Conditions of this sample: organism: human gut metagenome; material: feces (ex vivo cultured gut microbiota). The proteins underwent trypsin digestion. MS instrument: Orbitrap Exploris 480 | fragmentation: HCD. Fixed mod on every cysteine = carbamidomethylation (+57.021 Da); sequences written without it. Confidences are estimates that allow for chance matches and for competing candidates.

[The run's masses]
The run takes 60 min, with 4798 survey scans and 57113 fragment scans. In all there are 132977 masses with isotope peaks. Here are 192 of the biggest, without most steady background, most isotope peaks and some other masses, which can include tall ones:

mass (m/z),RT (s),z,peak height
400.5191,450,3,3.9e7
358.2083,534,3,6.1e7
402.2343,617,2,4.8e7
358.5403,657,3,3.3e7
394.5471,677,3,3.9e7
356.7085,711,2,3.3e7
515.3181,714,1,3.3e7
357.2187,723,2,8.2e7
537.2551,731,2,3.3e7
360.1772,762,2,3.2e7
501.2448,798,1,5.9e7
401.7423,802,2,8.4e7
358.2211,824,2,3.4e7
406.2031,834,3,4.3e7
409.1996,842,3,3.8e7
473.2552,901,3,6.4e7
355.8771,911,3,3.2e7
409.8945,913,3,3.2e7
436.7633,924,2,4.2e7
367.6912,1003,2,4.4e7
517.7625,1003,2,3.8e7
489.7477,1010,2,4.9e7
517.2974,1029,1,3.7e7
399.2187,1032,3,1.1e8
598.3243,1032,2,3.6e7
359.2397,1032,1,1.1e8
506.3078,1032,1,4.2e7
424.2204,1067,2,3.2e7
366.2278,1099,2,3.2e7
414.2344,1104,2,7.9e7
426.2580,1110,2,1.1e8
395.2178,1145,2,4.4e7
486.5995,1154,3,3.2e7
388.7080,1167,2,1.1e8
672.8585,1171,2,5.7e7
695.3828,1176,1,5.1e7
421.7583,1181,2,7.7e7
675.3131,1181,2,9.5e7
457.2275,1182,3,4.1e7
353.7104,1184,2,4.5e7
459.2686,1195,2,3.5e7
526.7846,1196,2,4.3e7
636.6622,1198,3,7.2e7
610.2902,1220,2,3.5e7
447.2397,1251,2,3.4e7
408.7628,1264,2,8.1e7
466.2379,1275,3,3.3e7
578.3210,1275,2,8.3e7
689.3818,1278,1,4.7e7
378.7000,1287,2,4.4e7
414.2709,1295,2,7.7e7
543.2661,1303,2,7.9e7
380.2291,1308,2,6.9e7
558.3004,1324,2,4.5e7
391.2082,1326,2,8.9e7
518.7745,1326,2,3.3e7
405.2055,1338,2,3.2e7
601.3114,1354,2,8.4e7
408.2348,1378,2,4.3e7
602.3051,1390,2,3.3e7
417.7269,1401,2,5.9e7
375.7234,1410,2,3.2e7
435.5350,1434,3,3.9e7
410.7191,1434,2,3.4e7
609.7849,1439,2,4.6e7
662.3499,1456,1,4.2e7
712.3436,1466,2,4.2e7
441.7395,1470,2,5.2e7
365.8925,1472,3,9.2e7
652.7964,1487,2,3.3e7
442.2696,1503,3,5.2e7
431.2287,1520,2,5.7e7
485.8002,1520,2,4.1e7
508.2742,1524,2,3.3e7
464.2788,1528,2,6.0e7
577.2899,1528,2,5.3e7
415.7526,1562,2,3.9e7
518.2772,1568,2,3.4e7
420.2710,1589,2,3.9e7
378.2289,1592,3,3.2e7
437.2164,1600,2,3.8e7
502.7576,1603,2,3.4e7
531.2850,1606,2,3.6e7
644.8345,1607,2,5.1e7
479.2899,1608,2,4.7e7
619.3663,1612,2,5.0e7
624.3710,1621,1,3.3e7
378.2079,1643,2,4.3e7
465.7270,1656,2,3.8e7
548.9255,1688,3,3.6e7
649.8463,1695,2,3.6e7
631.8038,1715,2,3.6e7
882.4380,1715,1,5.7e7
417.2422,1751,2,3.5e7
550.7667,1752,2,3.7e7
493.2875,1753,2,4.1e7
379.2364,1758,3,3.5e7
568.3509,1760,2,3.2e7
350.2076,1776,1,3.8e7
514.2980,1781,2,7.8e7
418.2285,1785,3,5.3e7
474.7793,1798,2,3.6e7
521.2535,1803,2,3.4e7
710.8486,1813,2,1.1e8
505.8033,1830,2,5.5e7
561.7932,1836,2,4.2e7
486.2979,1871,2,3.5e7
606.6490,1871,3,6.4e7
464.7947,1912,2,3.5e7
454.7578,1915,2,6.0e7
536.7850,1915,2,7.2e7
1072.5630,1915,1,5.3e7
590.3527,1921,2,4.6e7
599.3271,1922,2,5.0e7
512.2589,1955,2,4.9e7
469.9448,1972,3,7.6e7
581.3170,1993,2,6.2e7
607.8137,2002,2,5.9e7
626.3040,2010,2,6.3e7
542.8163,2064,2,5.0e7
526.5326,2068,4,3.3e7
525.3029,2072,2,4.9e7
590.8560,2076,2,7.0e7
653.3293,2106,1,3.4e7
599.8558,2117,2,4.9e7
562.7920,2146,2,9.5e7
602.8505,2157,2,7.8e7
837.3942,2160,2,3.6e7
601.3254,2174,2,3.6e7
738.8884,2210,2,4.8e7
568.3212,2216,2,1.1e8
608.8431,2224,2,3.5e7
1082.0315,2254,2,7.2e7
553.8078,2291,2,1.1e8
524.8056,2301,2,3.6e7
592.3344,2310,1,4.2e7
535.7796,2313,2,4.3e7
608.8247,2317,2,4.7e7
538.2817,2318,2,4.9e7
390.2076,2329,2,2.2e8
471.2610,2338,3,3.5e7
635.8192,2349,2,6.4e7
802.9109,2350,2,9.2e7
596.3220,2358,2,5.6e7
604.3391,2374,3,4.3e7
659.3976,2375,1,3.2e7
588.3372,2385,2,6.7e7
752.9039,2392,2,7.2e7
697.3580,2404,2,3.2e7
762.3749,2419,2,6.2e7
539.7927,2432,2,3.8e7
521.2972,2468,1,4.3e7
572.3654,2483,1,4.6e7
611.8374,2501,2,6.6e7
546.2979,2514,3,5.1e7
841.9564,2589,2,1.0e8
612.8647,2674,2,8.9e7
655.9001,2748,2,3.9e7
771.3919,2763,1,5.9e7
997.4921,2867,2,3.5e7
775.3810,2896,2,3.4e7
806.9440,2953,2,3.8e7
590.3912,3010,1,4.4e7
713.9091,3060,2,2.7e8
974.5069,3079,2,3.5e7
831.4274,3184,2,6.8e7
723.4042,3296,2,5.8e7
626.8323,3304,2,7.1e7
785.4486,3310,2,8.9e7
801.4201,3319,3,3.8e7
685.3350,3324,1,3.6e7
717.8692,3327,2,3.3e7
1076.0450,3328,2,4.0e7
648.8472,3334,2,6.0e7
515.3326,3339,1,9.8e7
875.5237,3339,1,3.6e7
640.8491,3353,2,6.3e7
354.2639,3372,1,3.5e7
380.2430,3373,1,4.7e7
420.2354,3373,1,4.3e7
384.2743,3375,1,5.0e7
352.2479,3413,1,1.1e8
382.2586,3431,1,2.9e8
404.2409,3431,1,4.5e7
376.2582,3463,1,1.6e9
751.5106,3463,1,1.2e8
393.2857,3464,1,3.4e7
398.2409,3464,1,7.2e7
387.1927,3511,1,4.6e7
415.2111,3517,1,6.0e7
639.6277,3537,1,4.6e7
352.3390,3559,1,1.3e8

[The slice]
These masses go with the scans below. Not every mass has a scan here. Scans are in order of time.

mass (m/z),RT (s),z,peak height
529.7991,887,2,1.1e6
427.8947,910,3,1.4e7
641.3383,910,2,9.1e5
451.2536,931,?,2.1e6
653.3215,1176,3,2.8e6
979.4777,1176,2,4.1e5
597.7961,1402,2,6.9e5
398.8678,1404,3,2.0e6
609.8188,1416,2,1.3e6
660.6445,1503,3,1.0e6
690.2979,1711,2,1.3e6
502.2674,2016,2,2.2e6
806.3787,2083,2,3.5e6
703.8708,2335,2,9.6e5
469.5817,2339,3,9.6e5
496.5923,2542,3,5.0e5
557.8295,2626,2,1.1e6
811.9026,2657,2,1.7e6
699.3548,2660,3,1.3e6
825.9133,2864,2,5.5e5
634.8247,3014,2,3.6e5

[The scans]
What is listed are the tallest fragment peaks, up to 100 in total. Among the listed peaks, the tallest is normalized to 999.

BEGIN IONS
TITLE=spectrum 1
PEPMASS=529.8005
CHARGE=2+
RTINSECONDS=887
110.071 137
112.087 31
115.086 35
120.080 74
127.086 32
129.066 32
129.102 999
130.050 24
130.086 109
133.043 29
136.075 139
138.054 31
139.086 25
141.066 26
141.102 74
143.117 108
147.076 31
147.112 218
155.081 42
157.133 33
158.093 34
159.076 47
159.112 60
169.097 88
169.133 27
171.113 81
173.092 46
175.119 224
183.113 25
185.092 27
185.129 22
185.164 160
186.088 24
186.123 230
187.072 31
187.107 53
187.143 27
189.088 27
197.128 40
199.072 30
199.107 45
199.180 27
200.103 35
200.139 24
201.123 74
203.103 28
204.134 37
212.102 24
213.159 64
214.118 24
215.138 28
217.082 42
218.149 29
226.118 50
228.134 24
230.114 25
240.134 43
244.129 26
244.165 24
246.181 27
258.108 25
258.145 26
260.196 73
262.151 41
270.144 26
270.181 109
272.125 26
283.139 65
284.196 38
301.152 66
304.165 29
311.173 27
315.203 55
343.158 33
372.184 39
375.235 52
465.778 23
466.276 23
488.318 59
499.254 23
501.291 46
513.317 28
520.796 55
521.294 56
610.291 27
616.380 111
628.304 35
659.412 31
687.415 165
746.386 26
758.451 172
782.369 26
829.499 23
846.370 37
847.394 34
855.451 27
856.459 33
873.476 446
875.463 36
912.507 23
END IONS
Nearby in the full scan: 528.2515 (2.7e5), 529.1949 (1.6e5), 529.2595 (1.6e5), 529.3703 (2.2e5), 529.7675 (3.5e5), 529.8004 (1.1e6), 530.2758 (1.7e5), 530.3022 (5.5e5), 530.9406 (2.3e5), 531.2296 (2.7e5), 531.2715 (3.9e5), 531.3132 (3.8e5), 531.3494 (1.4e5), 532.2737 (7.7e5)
Rank 1: GKDAAQIISR (99%)
Fragment annotation:
* 112.09 = imm(R-NH3)
* 158.09 = y1-NH3
* 169.10 = b2-NH3
* 175.12 = y1
* 186.12 = b2
* 258.11 = int(DAA)
* 262.15 = y2
* 283.14 = b3-H2O
* 301.15 = b3
* 372.18 = b4
* 375.24 = y3
* 488.32 = y4
* 501.29 = y9^2
* 520.80 = parent-H2O^2
* 521.29 = parent-NH3^2
* 616.38 = y5
* 687.42 = y6
* 758.45 = y7
* 856.46 = y8-NH3
* 873.48 = y8

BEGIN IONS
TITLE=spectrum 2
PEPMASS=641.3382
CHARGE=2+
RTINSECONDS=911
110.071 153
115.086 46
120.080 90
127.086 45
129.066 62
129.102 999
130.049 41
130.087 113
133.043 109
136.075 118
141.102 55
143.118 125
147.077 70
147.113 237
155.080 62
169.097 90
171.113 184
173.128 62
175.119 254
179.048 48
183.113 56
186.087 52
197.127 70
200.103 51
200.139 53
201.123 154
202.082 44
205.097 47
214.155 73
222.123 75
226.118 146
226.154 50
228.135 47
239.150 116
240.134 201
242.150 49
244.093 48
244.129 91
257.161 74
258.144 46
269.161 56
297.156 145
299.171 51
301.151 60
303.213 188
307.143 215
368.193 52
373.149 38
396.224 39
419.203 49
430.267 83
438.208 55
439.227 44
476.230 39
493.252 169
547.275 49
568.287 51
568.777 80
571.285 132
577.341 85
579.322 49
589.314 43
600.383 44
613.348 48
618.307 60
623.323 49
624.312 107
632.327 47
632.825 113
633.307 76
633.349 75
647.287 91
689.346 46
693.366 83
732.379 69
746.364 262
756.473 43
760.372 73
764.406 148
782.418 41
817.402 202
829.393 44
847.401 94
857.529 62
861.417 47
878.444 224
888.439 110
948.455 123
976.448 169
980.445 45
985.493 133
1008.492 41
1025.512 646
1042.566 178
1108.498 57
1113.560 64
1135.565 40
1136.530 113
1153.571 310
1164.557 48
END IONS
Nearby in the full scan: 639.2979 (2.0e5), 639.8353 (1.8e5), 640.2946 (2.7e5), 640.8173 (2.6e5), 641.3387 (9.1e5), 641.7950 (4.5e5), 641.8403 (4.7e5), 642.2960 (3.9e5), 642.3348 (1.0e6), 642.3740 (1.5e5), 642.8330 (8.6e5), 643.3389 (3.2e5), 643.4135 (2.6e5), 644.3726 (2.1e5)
Rank 1: KQFNANFEKR (99%)
Fragment annotation:
* 120.08 = imm(F)
* 175.12 = y1
* 239.15 = b2-H2O
* 240.13 = b2-NH3
* 257.16 = b2
* 303.21 = y2
* 568.29 = y9-H2O^2
* 568.78 = y9-NH3^2
* 579.32 = y4
* 589.31 = b5
* 632.33 = parent-H2O^2
* 632.83 = parent-NH3^2
* 693.37 = y5
* 764.41 = y6
* 861.42 = y7-NH3
* 878.44 = y7
* 1008.49 = y8-NH3
* 1025.51 = y8
* 1135.57 = y9-H2O
* 1153.57 = y9

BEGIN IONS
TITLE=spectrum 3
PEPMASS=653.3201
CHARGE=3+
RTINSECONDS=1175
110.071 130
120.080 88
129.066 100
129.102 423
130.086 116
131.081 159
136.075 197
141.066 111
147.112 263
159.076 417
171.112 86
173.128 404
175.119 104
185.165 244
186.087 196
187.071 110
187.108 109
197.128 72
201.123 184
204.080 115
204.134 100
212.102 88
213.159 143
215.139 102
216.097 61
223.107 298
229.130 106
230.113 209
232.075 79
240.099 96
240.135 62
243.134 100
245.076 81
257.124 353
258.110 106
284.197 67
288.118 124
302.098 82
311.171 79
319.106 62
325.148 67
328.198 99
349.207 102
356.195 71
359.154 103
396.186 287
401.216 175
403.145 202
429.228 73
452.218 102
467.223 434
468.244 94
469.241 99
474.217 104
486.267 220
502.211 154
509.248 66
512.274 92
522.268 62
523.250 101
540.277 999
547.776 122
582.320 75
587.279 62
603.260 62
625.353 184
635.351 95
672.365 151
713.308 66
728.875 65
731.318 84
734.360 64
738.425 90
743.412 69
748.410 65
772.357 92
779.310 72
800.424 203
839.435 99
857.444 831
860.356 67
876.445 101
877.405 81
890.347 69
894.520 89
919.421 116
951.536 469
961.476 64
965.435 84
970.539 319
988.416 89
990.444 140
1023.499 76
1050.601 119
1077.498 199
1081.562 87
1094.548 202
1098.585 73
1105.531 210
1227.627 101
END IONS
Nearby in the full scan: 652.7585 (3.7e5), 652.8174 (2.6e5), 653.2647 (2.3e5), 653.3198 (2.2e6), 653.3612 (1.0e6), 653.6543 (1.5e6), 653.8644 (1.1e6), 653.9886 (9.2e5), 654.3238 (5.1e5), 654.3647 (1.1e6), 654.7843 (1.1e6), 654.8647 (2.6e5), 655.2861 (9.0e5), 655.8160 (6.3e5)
Rank 1: TGEDVTQEQLGGASVHTTK (99%)
Fragment annotation:
* 110.07 = imm(H)
* 129.10 = y1-H2O
* 130.09 = y1-NH3
* 131.08 = a2
* 141.07 = b2-H2O
* 147.11 = y1
* 159.08 = b2
* 186.09 = int(GGA)
* 216.10 = int(GAS)
* 288.12 = b3
* 302.10 = int(GED)
* 349.21 = y3
* 356.20 = int(QLGG)
* 359.15 = int(TQE)
* 403.15 = b4
* 429.23 = y9^2
* 469.24 = y4-NH3
* 474.22 = a5
* 486.27 = y4
* 502.21 = b5
* 603.26 = b6
* 672.37 = y6
* 713.31 = b7-H2O
* 728.88 = y14^2
* 731.32 = b7
* 800.42 = y8
* 839.44 = y9-H2O
* 857.44 = y9
* 860.36 = b8
* 988.42 = b9
* 1081.56 = y11-NH3
* 1098.59 = y11
* 1227.63 = y12

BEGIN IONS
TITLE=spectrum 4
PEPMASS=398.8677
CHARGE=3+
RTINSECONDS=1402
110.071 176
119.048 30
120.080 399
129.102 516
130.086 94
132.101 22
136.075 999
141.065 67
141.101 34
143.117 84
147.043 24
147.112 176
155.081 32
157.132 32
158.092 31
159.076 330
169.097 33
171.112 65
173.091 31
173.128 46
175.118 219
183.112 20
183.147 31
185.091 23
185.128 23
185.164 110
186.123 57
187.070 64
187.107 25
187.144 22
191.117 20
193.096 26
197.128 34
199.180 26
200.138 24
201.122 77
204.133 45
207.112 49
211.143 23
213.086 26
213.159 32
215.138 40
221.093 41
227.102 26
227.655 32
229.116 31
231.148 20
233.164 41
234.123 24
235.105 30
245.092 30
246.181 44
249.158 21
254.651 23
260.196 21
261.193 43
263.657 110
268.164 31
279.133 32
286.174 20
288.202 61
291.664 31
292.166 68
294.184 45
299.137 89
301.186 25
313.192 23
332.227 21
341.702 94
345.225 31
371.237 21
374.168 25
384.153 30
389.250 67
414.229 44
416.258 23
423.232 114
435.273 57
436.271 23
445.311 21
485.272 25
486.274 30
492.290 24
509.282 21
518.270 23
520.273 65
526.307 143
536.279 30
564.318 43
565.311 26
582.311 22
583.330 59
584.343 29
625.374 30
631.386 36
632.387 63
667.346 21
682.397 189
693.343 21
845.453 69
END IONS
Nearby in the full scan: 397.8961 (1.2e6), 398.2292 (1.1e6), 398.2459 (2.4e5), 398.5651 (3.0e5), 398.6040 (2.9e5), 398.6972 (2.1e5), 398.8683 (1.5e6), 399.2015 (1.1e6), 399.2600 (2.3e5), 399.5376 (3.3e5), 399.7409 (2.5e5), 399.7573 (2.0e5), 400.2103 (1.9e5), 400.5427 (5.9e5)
Rank 1: DAYYGVHTLR (99%)
Fragment annotation:
* 110.07 = imm(H)
* 136.08 = imm(Y)
* 158.09 = y1-NH3
* 159.08 = a2
* 175.12 = y1
* 186.12 = y3-H2O^2
* 187.07 = b2
* 187.14 = int(TL-CO)
* 193.10 = int(YG-CO)
* 197.13 = int(TL-H2O)
* 207.11 = int(AY-CO)
* 215.14 = int(TL)
* 221.09 = int(YG)
* 235.11 = int(AY)
* 254.65 = y4-H2O^2
* 263.66 = y4^2
* 288.20 = y2
* 313.19 = y5^2
* 341.70 = y6^2
* 371.24 = y3-H2O
* 384.15 = int(YYG)
* 389.25 = y3
* 414.23 = y7-H2O^2
* 423.23 = y7^2
* 509.28 = y4-NH3
* 526.31 = y4
* 625.37 = y5
* 682.40 = y6
* 845.45 = y7

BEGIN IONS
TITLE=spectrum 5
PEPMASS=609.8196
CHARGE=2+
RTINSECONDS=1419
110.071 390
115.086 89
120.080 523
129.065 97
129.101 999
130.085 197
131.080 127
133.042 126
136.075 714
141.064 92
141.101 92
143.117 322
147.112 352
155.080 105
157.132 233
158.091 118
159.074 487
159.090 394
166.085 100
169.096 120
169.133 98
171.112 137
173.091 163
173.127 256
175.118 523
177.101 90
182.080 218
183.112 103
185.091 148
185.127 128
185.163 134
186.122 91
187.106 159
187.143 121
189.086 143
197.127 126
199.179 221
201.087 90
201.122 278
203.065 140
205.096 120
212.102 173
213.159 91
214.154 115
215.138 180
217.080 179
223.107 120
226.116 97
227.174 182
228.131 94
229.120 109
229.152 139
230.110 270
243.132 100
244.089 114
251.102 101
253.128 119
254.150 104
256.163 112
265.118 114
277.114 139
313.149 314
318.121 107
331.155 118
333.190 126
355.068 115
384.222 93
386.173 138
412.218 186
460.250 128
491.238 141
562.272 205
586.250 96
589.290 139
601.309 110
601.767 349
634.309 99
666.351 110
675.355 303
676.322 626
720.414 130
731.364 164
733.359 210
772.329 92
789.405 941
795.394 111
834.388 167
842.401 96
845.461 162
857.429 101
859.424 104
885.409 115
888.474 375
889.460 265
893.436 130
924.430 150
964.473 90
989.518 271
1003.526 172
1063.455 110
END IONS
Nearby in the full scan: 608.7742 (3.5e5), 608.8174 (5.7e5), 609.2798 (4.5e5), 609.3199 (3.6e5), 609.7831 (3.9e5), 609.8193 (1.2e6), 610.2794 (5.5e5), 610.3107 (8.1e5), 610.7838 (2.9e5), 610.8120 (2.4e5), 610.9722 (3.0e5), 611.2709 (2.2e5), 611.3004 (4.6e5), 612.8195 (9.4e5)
Rank 1: TGATVISEEVGR (99%)
Fragment annotation:
* 131.08 = a2
* 141.06 = b2-H2O
* 158.09 = y1-NH3
* 159.07 = b2
* 175.12 = y1
* 212.10 = b3-H2O
* 230.11 = b3
* 313.15 = b4-H2O
* 331.16 = b4
* 412.22 = b5-H2O
* 460.25 = y4
* 589.29 = y5
* 601.31 = parent-NH3^2
* 676.32 = y6
* 789.41 = y7
* 888.47 = y8
* 989.52 = y9

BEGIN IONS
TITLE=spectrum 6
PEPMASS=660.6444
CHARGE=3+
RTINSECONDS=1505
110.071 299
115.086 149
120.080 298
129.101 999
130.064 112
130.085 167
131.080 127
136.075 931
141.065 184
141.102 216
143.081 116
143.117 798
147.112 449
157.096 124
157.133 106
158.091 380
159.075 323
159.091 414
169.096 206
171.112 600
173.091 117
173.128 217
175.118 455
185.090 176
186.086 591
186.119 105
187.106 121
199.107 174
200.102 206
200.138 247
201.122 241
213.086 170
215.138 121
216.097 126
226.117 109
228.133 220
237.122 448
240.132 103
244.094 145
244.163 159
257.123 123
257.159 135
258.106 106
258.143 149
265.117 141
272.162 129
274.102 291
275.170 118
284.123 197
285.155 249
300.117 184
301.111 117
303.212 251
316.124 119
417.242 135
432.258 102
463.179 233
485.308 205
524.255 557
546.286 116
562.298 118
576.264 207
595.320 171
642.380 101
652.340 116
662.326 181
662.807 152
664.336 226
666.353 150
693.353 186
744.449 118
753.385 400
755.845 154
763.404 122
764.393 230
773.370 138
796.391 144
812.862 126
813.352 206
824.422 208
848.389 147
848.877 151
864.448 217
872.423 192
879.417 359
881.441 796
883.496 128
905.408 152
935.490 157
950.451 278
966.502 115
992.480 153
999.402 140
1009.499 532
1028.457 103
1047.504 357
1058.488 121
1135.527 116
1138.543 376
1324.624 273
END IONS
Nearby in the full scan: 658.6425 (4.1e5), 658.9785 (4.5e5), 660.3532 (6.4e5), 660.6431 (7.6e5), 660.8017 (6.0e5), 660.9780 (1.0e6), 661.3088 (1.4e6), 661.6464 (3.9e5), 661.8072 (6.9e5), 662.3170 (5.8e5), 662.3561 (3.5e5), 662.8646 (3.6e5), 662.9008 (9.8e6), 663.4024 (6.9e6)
Rank 1: VANANGEWEQGASAYEKR (99%)
Fragment annotation:
* 136.08 = imm(Y)
* 143.12 = a2
* 158.09 = y1-NH3
* 159.09 = imm(W)
* 171.11 = b2
* 175.12 = y1
* 216.10 = int(GAS)
* 257.12 = int(ANA)
* 257.16 = a3
* 285.16 = b3
* 301.11 = int(NGE)
* 303.21 = y2
* 432.26 = y3
* 595.32 = y4
* 662.81 = y11^2
* 666.35 = y5
* 753.39 = y6
* 755.85 = y13^2
* 812.86 = y14^2
* 824.42 = y7
* 848.39 = y15^2
* 881.44 = y8
* 905.41 = y16^2
* 992.48 = y9-NH3
* 1009.50 = y9
* 1138.54 = y10
* 1324.62 = y11

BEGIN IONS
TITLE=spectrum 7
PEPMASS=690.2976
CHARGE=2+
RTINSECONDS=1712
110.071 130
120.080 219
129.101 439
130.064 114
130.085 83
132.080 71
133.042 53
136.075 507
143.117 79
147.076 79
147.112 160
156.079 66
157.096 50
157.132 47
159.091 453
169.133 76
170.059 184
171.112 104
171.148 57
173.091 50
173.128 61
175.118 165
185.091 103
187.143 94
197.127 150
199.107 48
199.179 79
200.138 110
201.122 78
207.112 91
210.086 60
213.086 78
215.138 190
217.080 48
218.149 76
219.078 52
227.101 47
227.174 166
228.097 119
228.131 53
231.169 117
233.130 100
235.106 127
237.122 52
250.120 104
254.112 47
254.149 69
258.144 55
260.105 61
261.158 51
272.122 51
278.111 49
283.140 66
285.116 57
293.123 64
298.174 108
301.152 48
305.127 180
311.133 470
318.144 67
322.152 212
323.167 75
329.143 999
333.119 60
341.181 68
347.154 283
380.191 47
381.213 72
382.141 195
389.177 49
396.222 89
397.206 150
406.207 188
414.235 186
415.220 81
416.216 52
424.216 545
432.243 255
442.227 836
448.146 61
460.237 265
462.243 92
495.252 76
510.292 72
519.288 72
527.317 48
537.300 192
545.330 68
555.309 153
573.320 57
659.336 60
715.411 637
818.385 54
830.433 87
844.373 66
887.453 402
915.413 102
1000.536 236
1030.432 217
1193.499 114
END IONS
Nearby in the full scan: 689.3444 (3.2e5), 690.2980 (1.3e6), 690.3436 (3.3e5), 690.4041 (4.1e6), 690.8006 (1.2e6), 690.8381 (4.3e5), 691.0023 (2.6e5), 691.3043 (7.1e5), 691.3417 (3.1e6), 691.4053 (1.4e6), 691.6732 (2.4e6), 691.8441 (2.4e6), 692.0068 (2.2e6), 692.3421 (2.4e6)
Rank 1: WYDAEGYNYAK (99%)
Fragment annotation:
* 129.10 = y1-H2O
* 130.09 = y1-NH3
* 136.08 = imm(Y)
* 147.11 = y1
* 159.09 = imm(W)
* 200.14 = y2-H2O
* 201.12 = y2-NH3
* 218.15 = y2
* 322.15 = a2
* 381.21 = y3
* 495.25 = y4
* 844.37 = y7
* 915.41 = y8
* 1030.43 = y9
* 1193.50 = y10

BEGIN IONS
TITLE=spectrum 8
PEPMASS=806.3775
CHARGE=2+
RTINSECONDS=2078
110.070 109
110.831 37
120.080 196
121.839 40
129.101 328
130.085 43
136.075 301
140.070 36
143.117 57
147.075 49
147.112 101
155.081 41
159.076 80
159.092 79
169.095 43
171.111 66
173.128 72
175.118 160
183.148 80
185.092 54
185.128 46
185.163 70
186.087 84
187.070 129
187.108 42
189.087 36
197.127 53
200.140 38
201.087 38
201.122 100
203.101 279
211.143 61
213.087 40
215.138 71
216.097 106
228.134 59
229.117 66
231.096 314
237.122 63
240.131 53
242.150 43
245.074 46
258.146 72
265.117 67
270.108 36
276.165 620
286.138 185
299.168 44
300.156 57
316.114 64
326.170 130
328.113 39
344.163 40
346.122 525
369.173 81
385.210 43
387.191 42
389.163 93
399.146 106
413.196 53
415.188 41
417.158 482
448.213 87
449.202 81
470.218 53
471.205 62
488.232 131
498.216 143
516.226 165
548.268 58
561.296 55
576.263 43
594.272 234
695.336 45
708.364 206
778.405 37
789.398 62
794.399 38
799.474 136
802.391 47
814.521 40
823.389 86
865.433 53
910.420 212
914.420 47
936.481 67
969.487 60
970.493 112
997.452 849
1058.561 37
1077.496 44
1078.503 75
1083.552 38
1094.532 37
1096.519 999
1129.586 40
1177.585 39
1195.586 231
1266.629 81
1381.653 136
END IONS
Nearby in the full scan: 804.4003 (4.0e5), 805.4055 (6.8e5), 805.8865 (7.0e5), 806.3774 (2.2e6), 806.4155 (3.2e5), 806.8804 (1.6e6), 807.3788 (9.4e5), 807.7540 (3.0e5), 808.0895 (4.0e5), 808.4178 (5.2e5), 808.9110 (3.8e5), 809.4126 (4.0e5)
Rank 1: TEDAVVSSDFLGDTR (99%)
Fragment annotation:
* 120.08 = imm(F)
* 143.12 = int(AV-CO)
* 159.08 = int(DA-CO)
* 169.10 = int(VS-H2O)
* 171.11 = int(AV)
* 175.12 = y1
* 187.07 = int(DA)
* 187.11 = int(VS)
* 203.10 = a2
* 213.09 = b2-H2O
* 231.10 = b2
* 245.07 = int(ED)
* 276.17 = y2
* 286.14 = int(DAV)
* 316.11 = int(EDA)
* 328.11 = b3-H2O
* 346.12 = b3
* 389.16 = a4
* 399.15 = b4-H2O
* 417.16 = b4
* 448.21 = y4
* 488.23 = a5
* 498.22 = b5-H2O
* 516.23 = b5
* 561.30 = y5
* 708.36 = y6
* 823.39 = y7
* 910.42 = y8
* 997.45 = y9
* 1078.50 = y10-H2O
* 1096.52 = y10
* 1177.59 = y11-H2O
* 1195.59 = y11
* 1266.63 = y12
* 1381.65 = y13

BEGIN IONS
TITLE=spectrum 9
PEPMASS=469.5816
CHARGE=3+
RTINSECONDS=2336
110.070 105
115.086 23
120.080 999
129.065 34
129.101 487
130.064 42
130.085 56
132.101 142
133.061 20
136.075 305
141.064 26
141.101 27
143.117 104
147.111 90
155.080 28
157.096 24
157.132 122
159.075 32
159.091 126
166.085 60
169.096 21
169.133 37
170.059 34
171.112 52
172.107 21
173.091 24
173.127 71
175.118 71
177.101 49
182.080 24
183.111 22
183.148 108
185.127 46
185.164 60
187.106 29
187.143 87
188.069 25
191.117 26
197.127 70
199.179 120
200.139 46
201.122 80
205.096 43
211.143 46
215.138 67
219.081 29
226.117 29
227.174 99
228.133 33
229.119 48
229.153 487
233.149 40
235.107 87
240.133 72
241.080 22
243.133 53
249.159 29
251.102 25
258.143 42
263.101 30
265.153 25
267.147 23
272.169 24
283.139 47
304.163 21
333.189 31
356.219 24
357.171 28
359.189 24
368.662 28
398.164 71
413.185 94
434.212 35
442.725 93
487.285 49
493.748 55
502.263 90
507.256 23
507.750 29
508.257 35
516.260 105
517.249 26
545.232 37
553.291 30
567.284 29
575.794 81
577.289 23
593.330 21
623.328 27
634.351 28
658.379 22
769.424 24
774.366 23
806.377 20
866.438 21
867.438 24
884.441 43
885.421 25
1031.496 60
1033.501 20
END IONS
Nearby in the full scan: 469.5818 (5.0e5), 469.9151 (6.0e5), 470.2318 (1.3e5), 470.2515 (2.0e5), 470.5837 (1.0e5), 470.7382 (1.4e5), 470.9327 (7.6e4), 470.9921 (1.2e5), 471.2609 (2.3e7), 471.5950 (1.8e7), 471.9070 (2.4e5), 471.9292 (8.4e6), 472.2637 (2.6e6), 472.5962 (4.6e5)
Rank 1: KETKPGQDFFPL (99%)
Fragment annotation:
* 120.08 = imm(F)
* 132.10 = y1
* 211.14 = y2-H2O
* 229.15 = y2
* 240.13 = b2-H2O
* 258.14 = b2
* 283.14 = int(PGQ)
* 359.19 = b3
* 398.16 = int(PGQD)
* 434.21 = b8-NH3^2
* 442.73 = b8^2
* 487.29 = b4
* 507.26 = b9-H2O^2
* 507.75 = b9-NH3^2
* 516.26 = b9^2
* 545.23 = int(PGQDF)
* 866.44 = b8-H2O
* 884.44 = b8

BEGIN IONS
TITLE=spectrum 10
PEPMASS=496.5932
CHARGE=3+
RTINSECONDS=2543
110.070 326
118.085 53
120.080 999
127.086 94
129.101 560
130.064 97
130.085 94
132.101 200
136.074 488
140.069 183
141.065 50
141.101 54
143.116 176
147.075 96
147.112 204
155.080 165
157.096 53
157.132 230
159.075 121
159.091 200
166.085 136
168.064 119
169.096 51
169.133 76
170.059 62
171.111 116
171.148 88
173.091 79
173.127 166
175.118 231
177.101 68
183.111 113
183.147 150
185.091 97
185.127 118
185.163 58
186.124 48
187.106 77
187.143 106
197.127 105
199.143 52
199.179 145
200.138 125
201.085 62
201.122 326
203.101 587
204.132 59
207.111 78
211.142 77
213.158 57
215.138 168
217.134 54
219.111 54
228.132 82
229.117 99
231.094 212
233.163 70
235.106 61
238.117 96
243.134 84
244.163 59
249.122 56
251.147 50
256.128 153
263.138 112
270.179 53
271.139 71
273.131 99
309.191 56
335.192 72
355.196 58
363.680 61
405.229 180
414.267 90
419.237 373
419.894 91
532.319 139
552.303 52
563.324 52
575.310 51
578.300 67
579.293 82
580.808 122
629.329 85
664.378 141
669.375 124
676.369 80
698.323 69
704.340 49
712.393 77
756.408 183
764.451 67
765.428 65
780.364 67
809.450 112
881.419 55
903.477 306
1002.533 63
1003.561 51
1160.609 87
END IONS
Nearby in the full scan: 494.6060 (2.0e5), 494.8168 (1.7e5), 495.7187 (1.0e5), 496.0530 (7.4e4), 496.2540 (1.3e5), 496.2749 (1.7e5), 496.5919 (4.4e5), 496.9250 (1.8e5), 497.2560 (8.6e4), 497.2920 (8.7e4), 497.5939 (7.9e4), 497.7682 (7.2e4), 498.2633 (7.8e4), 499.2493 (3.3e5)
Rank 1: TEPGTVFSHLPFR (99%)
Fragment annotation:
* 110.07 = imm(H)
* 120.08 = imm(F)
* 175.12 = y1
* 203.10 = a2
* 231.09 = b2
* 238.12 = int(PGT-H2O)
* 256.13 = int(PGT)
* 335.19 = y5^2
* 355.20 = int(PGTV)
* 419.24 = y3
* 419.89 = y11^3
* 532.32 = y4
* 552.30 = y9^2
* 580.81 = y10^2
* 629.33 = y11^2
* 669.38 = y5
* 756.41 = y6
* 903.48 = y7
* 1002.53 = y8
* 1160.61 = y10

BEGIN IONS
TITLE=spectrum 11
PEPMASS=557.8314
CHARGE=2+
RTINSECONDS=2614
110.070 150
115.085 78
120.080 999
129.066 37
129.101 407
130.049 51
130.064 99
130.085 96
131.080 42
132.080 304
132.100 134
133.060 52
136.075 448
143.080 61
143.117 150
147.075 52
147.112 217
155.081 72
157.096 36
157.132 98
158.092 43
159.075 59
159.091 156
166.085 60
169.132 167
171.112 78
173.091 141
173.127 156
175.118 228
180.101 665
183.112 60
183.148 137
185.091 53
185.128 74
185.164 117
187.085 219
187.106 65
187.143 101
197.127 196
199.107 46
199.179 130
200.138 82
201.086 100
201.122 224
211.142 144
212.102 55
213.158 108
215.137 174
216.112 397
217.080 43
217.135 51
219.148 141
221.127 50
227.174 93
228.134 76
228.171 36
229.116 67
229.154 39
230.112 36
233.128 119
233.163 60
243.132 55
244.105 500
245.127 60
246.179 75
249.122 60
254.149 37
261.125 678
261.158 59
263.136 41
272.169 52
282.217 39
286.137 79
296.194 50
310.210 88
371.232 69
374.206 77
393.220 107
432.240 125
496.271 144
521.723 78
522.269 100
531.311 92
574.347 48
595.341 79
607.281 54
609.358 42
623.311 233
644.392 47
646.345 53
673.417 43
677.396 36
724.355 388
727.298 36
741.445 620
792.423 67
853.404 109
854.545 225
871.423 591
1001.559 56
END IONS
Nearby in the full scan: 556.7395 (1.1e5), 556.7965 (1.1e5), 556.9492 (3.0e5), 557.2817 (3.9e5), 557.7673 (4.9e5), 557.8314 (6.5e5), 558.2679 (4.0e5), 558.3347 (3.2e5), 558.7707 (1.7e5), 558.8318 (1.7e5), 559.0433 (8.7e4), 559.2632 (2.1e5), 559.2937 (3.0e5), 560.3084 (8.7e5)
Rank 1: IM(ox)IPLVGEVK (99%)
Fragment annotation:
* 129.10 = y1-H2O
* 130.09 = y1-NH3
* 147.11 = y1
* 197.13 = b2-CH4SO
* 229.15 = y2-NH3
* 233.13 = a2
* 246.18 = y2
* 261.13 = b2
* 310.21 = b3-CH4SO
* 371.23 = y7^2
* 374.21 = b3
* 432.24 = y4
* 531.31 = y5
* 644.39 = y6
* 741.45 = y7
* 1001.56 = y9

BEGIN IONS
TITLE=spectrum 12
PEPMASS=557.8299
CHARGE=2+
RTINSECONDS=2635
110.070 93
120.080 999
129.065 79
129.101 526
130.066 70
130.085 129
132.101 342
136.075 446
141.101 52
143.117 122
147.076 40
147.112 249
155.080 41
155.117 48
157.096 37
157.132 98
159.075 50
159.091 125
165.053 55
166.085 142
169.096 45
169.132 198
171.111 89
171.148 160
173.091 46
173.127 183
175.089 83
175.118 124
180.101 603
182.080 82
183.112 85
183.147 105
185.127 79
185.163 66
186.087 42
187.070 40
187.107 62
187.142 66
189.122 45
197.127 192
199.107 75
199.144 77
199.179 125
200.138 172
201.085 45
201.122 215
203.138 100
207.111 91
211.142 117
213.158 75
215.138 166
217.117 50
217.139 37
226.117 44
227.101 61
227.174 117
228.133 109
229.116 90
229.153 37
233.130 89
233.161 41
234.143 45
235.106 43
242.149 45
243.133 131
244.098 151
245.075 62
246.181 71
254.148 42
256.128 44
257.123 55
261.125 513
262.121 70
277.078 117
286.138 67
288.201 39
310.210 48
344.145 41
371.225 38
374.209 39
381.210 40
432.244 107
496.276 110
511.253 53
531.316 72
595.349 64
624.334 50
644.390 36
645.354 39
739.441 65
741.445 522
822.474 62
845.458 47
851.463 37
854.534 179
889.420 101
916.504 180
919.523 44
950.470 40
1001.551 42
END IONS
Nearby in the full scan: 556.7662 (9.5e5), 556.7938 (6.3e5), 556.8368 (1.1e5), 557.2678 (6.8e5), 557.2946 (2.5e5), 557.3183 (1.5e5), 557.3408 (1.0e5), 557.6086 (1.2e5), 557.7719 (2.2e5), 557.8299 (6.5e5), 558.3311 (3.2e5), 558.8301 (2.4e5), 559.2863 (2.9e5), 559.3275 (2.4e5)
The same precursor as scan 11 and at about the same time. Shared peaks include scan 11's y1, y2, y4, y5, y6, y7, y7^2 and y9.
Rank 1: IM(ox)IPLVGEVK (99%)
Fragment annotation:
* 129.10 = y1-H2O
* 130.09 = y1-NH3
* 147.11 = y1
* 197.13 = b2-CH4SO
* 229.15 = y2-NH3
* 233.13 = a2
* 246.18 = y2
* 261.13 = b2
* 310.21 = b3-CH4SO
* 371.23 = y7^2
* 374.21 = b3
* 432.24 = y4
* 531.32 = y5
* 644.39 = y6
* 741.45 = y7
* 851.46 = b8-H2O
* 854.53 = y8
* 1001.55 = y9

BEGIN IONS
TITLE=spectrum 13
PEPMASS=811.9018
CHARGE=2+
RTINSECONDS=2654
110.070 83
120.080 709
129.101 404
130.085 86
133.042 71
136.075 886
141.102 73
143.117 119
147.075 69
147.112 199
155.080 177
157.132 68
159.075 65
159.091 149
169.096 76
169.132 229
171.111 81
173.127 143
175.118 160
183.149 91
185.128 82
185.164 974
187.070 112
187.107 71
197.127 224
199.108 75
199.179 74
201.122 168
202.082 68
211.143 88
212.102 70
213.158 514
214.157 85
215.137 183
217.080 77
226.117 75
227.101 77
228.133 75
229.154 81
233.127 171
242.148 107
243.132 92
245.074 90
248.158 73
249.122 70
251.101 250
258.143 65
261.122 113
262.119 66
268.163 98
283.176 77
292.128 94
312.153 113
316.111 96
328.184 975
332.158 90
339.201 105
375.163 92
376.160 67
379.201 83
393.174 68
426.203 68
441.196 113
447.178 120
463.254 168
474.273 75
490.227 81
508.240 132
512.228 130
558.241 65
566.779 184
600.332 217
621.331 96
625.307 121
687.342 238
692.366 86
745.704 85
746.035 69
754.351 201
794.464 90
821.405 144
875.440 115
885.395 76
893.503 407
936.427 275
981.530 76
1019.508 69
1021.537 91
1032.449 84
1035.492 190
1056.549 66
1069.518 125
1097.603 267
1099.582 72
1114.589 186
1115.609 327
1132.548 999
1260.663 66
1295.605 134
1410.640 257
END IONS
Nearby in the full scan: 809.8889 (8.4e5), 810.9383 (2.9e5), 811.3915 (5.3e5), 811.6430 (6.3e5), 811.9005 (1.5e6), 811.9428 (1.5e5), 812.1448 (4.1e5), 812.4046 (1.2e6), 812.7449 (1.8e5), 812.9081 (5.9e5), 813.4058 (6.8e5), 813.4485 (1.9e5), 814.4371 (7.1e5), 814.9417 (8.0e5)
Rank 1: LVDYPVDEALEMTK (99%)
Fragment annotation:
* 129.10 = y1-H2O
* 130.09 = y1-NH3
* 136.08 = imm(Y)
* 147.11 = y1
* 185.16 = a2
* 213.16 = b2
* 248.16 = y2
* 312.15 = int(PVD)
* 316.11 = int(DEA)
* 328.18 = b3
* 379.20 = y3
* 441.20 = int(PVDE)
* 490.23 = y4-H2O
* 508.24 = y4
* 512.23 = int(PVDEA)
* 566.78 = y10^2
* 621.33 = y5
* 692.37 = y6
* 821.41 = y7
* 936.43 = y8
* 1035.49 = y9
* 1132.55 = y10
* 1295.61 = y11
* 1410.64 = y12

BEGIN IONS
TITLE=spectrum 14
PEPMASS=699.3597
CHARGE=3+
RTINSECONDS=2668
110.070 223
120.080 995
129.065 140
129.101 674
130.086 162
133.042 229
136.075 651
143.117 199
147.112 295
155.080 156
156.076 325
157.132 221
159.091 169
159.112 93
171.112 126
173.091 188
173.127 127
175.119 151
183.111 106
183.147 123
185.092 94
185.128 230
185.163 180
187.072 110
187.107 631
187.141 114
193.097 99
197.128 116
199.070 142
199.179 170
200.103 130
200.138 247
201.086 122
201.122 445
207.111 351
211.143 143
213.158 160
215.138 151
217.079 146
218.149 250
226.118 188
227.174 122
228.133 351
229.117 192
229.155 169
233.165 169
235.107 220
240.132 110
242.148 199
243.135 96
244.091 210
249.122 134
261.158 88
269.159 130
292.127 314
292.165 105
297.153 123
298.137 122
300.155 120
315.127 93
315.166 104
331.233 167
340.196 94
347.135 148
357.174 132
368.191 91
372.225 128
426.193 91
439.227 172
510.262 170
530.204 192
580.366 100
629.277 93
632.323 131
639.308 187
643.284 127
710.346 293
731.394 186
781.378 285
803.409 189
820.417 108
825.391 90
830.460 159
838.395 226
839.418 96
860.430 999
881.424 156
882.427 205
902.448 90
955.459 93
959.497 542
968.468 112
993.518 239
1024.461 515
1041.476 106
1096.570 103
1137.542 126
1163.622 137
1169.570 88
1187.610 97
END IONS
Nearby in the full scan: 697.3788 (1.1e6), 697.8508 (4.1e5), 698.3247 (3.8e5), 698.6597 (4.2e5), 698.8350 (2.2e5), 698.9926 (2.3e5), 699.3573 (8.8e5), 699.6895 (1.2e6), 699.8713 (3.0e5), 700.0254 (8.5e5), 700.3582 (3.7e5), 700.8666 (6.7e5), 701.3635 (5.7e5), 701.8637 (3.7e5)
Rank 1: GPAAAAAEAAGADIVGDDELIAK (99%)
Fragment annotation:
* 129.10 = y1-H2O
* 130.09 = y1-NH3
* 147.11 = y1
* 155.08 = b2
* 200.10 = int(AAG)
* 200.14 = y2-H2O
* 201.12 = y2-NH3
* 218.15 = y2
* 226.12 = b3
* 240.13 = int(PAA)
* 244.09 = int(GAD)
* 269.16 = a4
* 297.15 = b4
* 300.16 = int(ADI)
* 315.13 = int(AGAD)
* 331.23 = y3
* 340.20 = a5
* 357.17 = int(GADI)
* 368.19 = b5
* 439.23 = b6
* 510.26 = b7
* 639.31 = b8
* 710.35 = b9
* 781.38 = b10
* 803.41 = y7
* 820.42 = y17-H2O^2
* 838.40 = b11
* 860.43 = y8
* 959.50 = y9
* 1024.46 = b13
* 1137.54 = b14
* 1187.61 = y11

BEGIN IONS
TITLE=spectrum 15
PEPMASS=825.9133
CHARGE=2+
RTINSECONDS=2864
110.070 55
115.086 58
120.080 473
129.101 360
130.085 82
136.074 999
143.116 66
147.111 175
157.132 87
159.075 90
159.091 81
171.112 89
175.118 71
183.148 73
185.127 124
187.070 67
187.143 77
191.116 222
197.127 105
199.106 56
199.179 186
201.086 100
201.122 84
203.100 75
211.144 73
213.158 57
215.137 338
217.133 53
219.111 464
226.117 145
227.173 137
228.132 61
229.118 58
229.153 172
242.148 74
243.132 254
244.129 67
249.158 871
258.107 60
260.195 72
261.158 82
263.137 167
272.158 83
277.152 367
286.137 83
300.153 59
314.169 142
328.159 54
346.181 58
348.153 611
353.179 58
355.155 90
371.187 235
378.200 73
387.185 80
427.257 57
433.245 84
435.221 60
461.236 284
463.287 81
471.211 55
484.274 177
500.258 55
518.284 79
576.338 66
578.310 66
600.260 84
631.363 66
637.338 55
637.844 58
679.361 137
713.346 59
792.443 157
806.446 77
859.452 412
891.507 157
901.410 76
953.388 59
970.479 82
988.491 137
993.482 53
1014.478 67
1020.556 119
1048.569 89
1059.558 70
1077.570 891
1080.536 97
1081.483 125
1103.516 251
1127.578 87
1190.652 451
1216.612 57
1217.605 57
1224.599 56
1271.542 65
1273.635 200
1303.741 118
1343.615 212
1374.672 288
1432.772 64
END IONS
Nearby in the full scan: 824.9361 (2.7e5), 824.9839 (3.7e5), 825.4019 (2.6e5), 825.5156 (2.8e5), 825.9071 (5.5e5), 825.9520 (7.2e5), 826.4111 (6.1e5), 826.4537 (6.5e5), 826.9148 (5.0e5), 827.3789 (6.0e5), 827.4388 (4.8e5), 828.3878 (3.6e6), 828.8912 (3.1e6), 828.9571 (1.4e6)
Rank 1: YITGLDEPMLEELK (99%)
Fragment annotation:
* 129.10 = y1-H2O
* 130.09 = y1-NH3
* 136.07 = imm(Y)
* 147.11 = y1
* 249.16 = a2
* 260.20 = y2
* 272.16 = int(ITG)
* 277.15 = b2
* 286.14 = int(GLD)
* 378.20 = b3
* 387.19 = int(TGLD)
* 435.22 = b4
* 518.28 = y4
* 631.36 = y5
* 713.35 = int(PMLEEL)
* 859.45 = y7
* 970.48 = y8-H2O
* 988.49 = y8
* 1103.52 = y9
* 1216.61 = y10
* 1217.61 = y10+i
* 1273.64 = y11
* 1374.67 = y12

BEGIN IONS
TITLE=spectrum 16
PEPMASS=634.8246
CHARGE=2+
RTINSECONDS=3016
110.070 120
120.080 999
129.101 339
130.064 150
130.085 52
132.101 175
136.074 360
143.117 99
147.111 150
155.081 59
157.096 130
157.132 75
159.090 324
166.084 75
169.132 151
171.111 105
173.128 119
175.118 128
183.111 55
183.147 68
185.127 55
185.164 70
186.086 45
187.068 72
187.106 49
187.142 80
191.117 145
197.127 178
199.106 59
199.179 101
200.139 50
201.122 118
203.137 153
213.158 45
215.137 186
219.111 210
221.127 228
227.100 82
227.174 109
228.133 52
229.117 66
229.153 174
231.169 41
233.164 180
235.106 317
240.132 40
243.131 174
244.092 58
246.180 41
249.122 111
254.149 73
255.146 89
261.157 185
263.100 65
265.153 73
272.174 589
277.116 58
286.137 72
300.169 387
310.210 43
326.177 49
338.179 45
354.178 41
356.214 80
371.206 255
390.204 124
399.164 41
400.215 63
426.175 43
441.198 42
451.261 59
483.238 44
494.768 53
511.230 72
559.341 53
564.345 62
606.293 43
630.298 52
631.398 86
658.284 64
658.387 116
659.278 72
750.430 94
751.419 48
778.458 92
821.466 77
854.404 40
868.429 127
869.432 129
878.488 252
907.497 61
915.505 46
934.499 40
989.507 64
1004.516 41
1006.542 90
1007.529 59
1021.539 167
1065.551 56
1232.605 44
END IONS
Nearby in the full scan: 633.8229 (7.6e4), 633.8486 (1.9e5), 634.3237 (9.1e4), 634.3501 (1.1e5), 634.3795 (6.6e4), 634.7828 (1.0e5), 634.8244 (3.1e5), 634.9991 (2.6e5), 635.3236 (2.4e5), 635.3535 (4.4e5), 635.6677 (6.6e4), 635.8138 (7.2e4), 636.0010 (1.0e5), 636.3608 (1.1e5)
Rank 1: DFQGAWLLYR (98%)
Fragment annotation:
* 120.08 = imm(F)
* 136.07 = imm(Y)
* 159.09 = imm(W)
* 175.12 = y1
* 235.11 = a2
* 263.10 = b2
* 338.18 = y2
* 371.21 = int(AWL)
* 451.26 = y3
* 564.35 = y4
* 750.43 = y5
* 821.47 = y6
* 878.49 = y7
* 989.51 = y8-NH3
* 1006.54 = y8

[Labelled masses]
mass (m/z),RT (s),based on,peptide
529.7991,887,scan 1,GKDAAQIISR
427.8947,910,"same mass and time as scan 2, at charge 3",KQFNANFEKR
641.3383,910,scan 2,KQFNANFEKR
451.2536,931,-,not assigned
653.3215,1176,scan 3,TGEDVTQEQLGGASVHTTK
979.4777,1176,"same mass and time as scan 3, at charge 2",TGEDVTQEQLGGASVHTTK
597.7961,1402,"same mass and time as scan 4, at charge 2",DAYYGVHTLR
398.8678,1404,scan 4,DAYYGVHTLR
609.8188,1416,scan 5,TGATVISEEVGR
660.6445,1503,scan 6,VANANGEWEQGASAYEKR
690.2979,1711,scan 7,WYDAEGYNYAK
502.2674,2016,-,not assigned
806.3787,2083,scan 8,TEDAVVSSDFLGDTR
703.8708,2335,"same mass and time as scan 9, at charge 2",KETKPGQDFFPL
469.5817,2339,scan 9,KETKPGQDFFPL
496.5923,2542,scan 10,TEPGTVFSHLPFR
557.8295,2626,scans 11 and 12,IM(ox)IPLVGEVK
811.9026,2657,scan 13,LVDYPVDEALEMTK
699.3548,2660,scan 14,GPAAAAAEAAGADIVGDDELIAK
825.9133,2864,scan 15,YITGLDEPMLEELK
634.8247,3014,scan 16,DFQGAWLLYR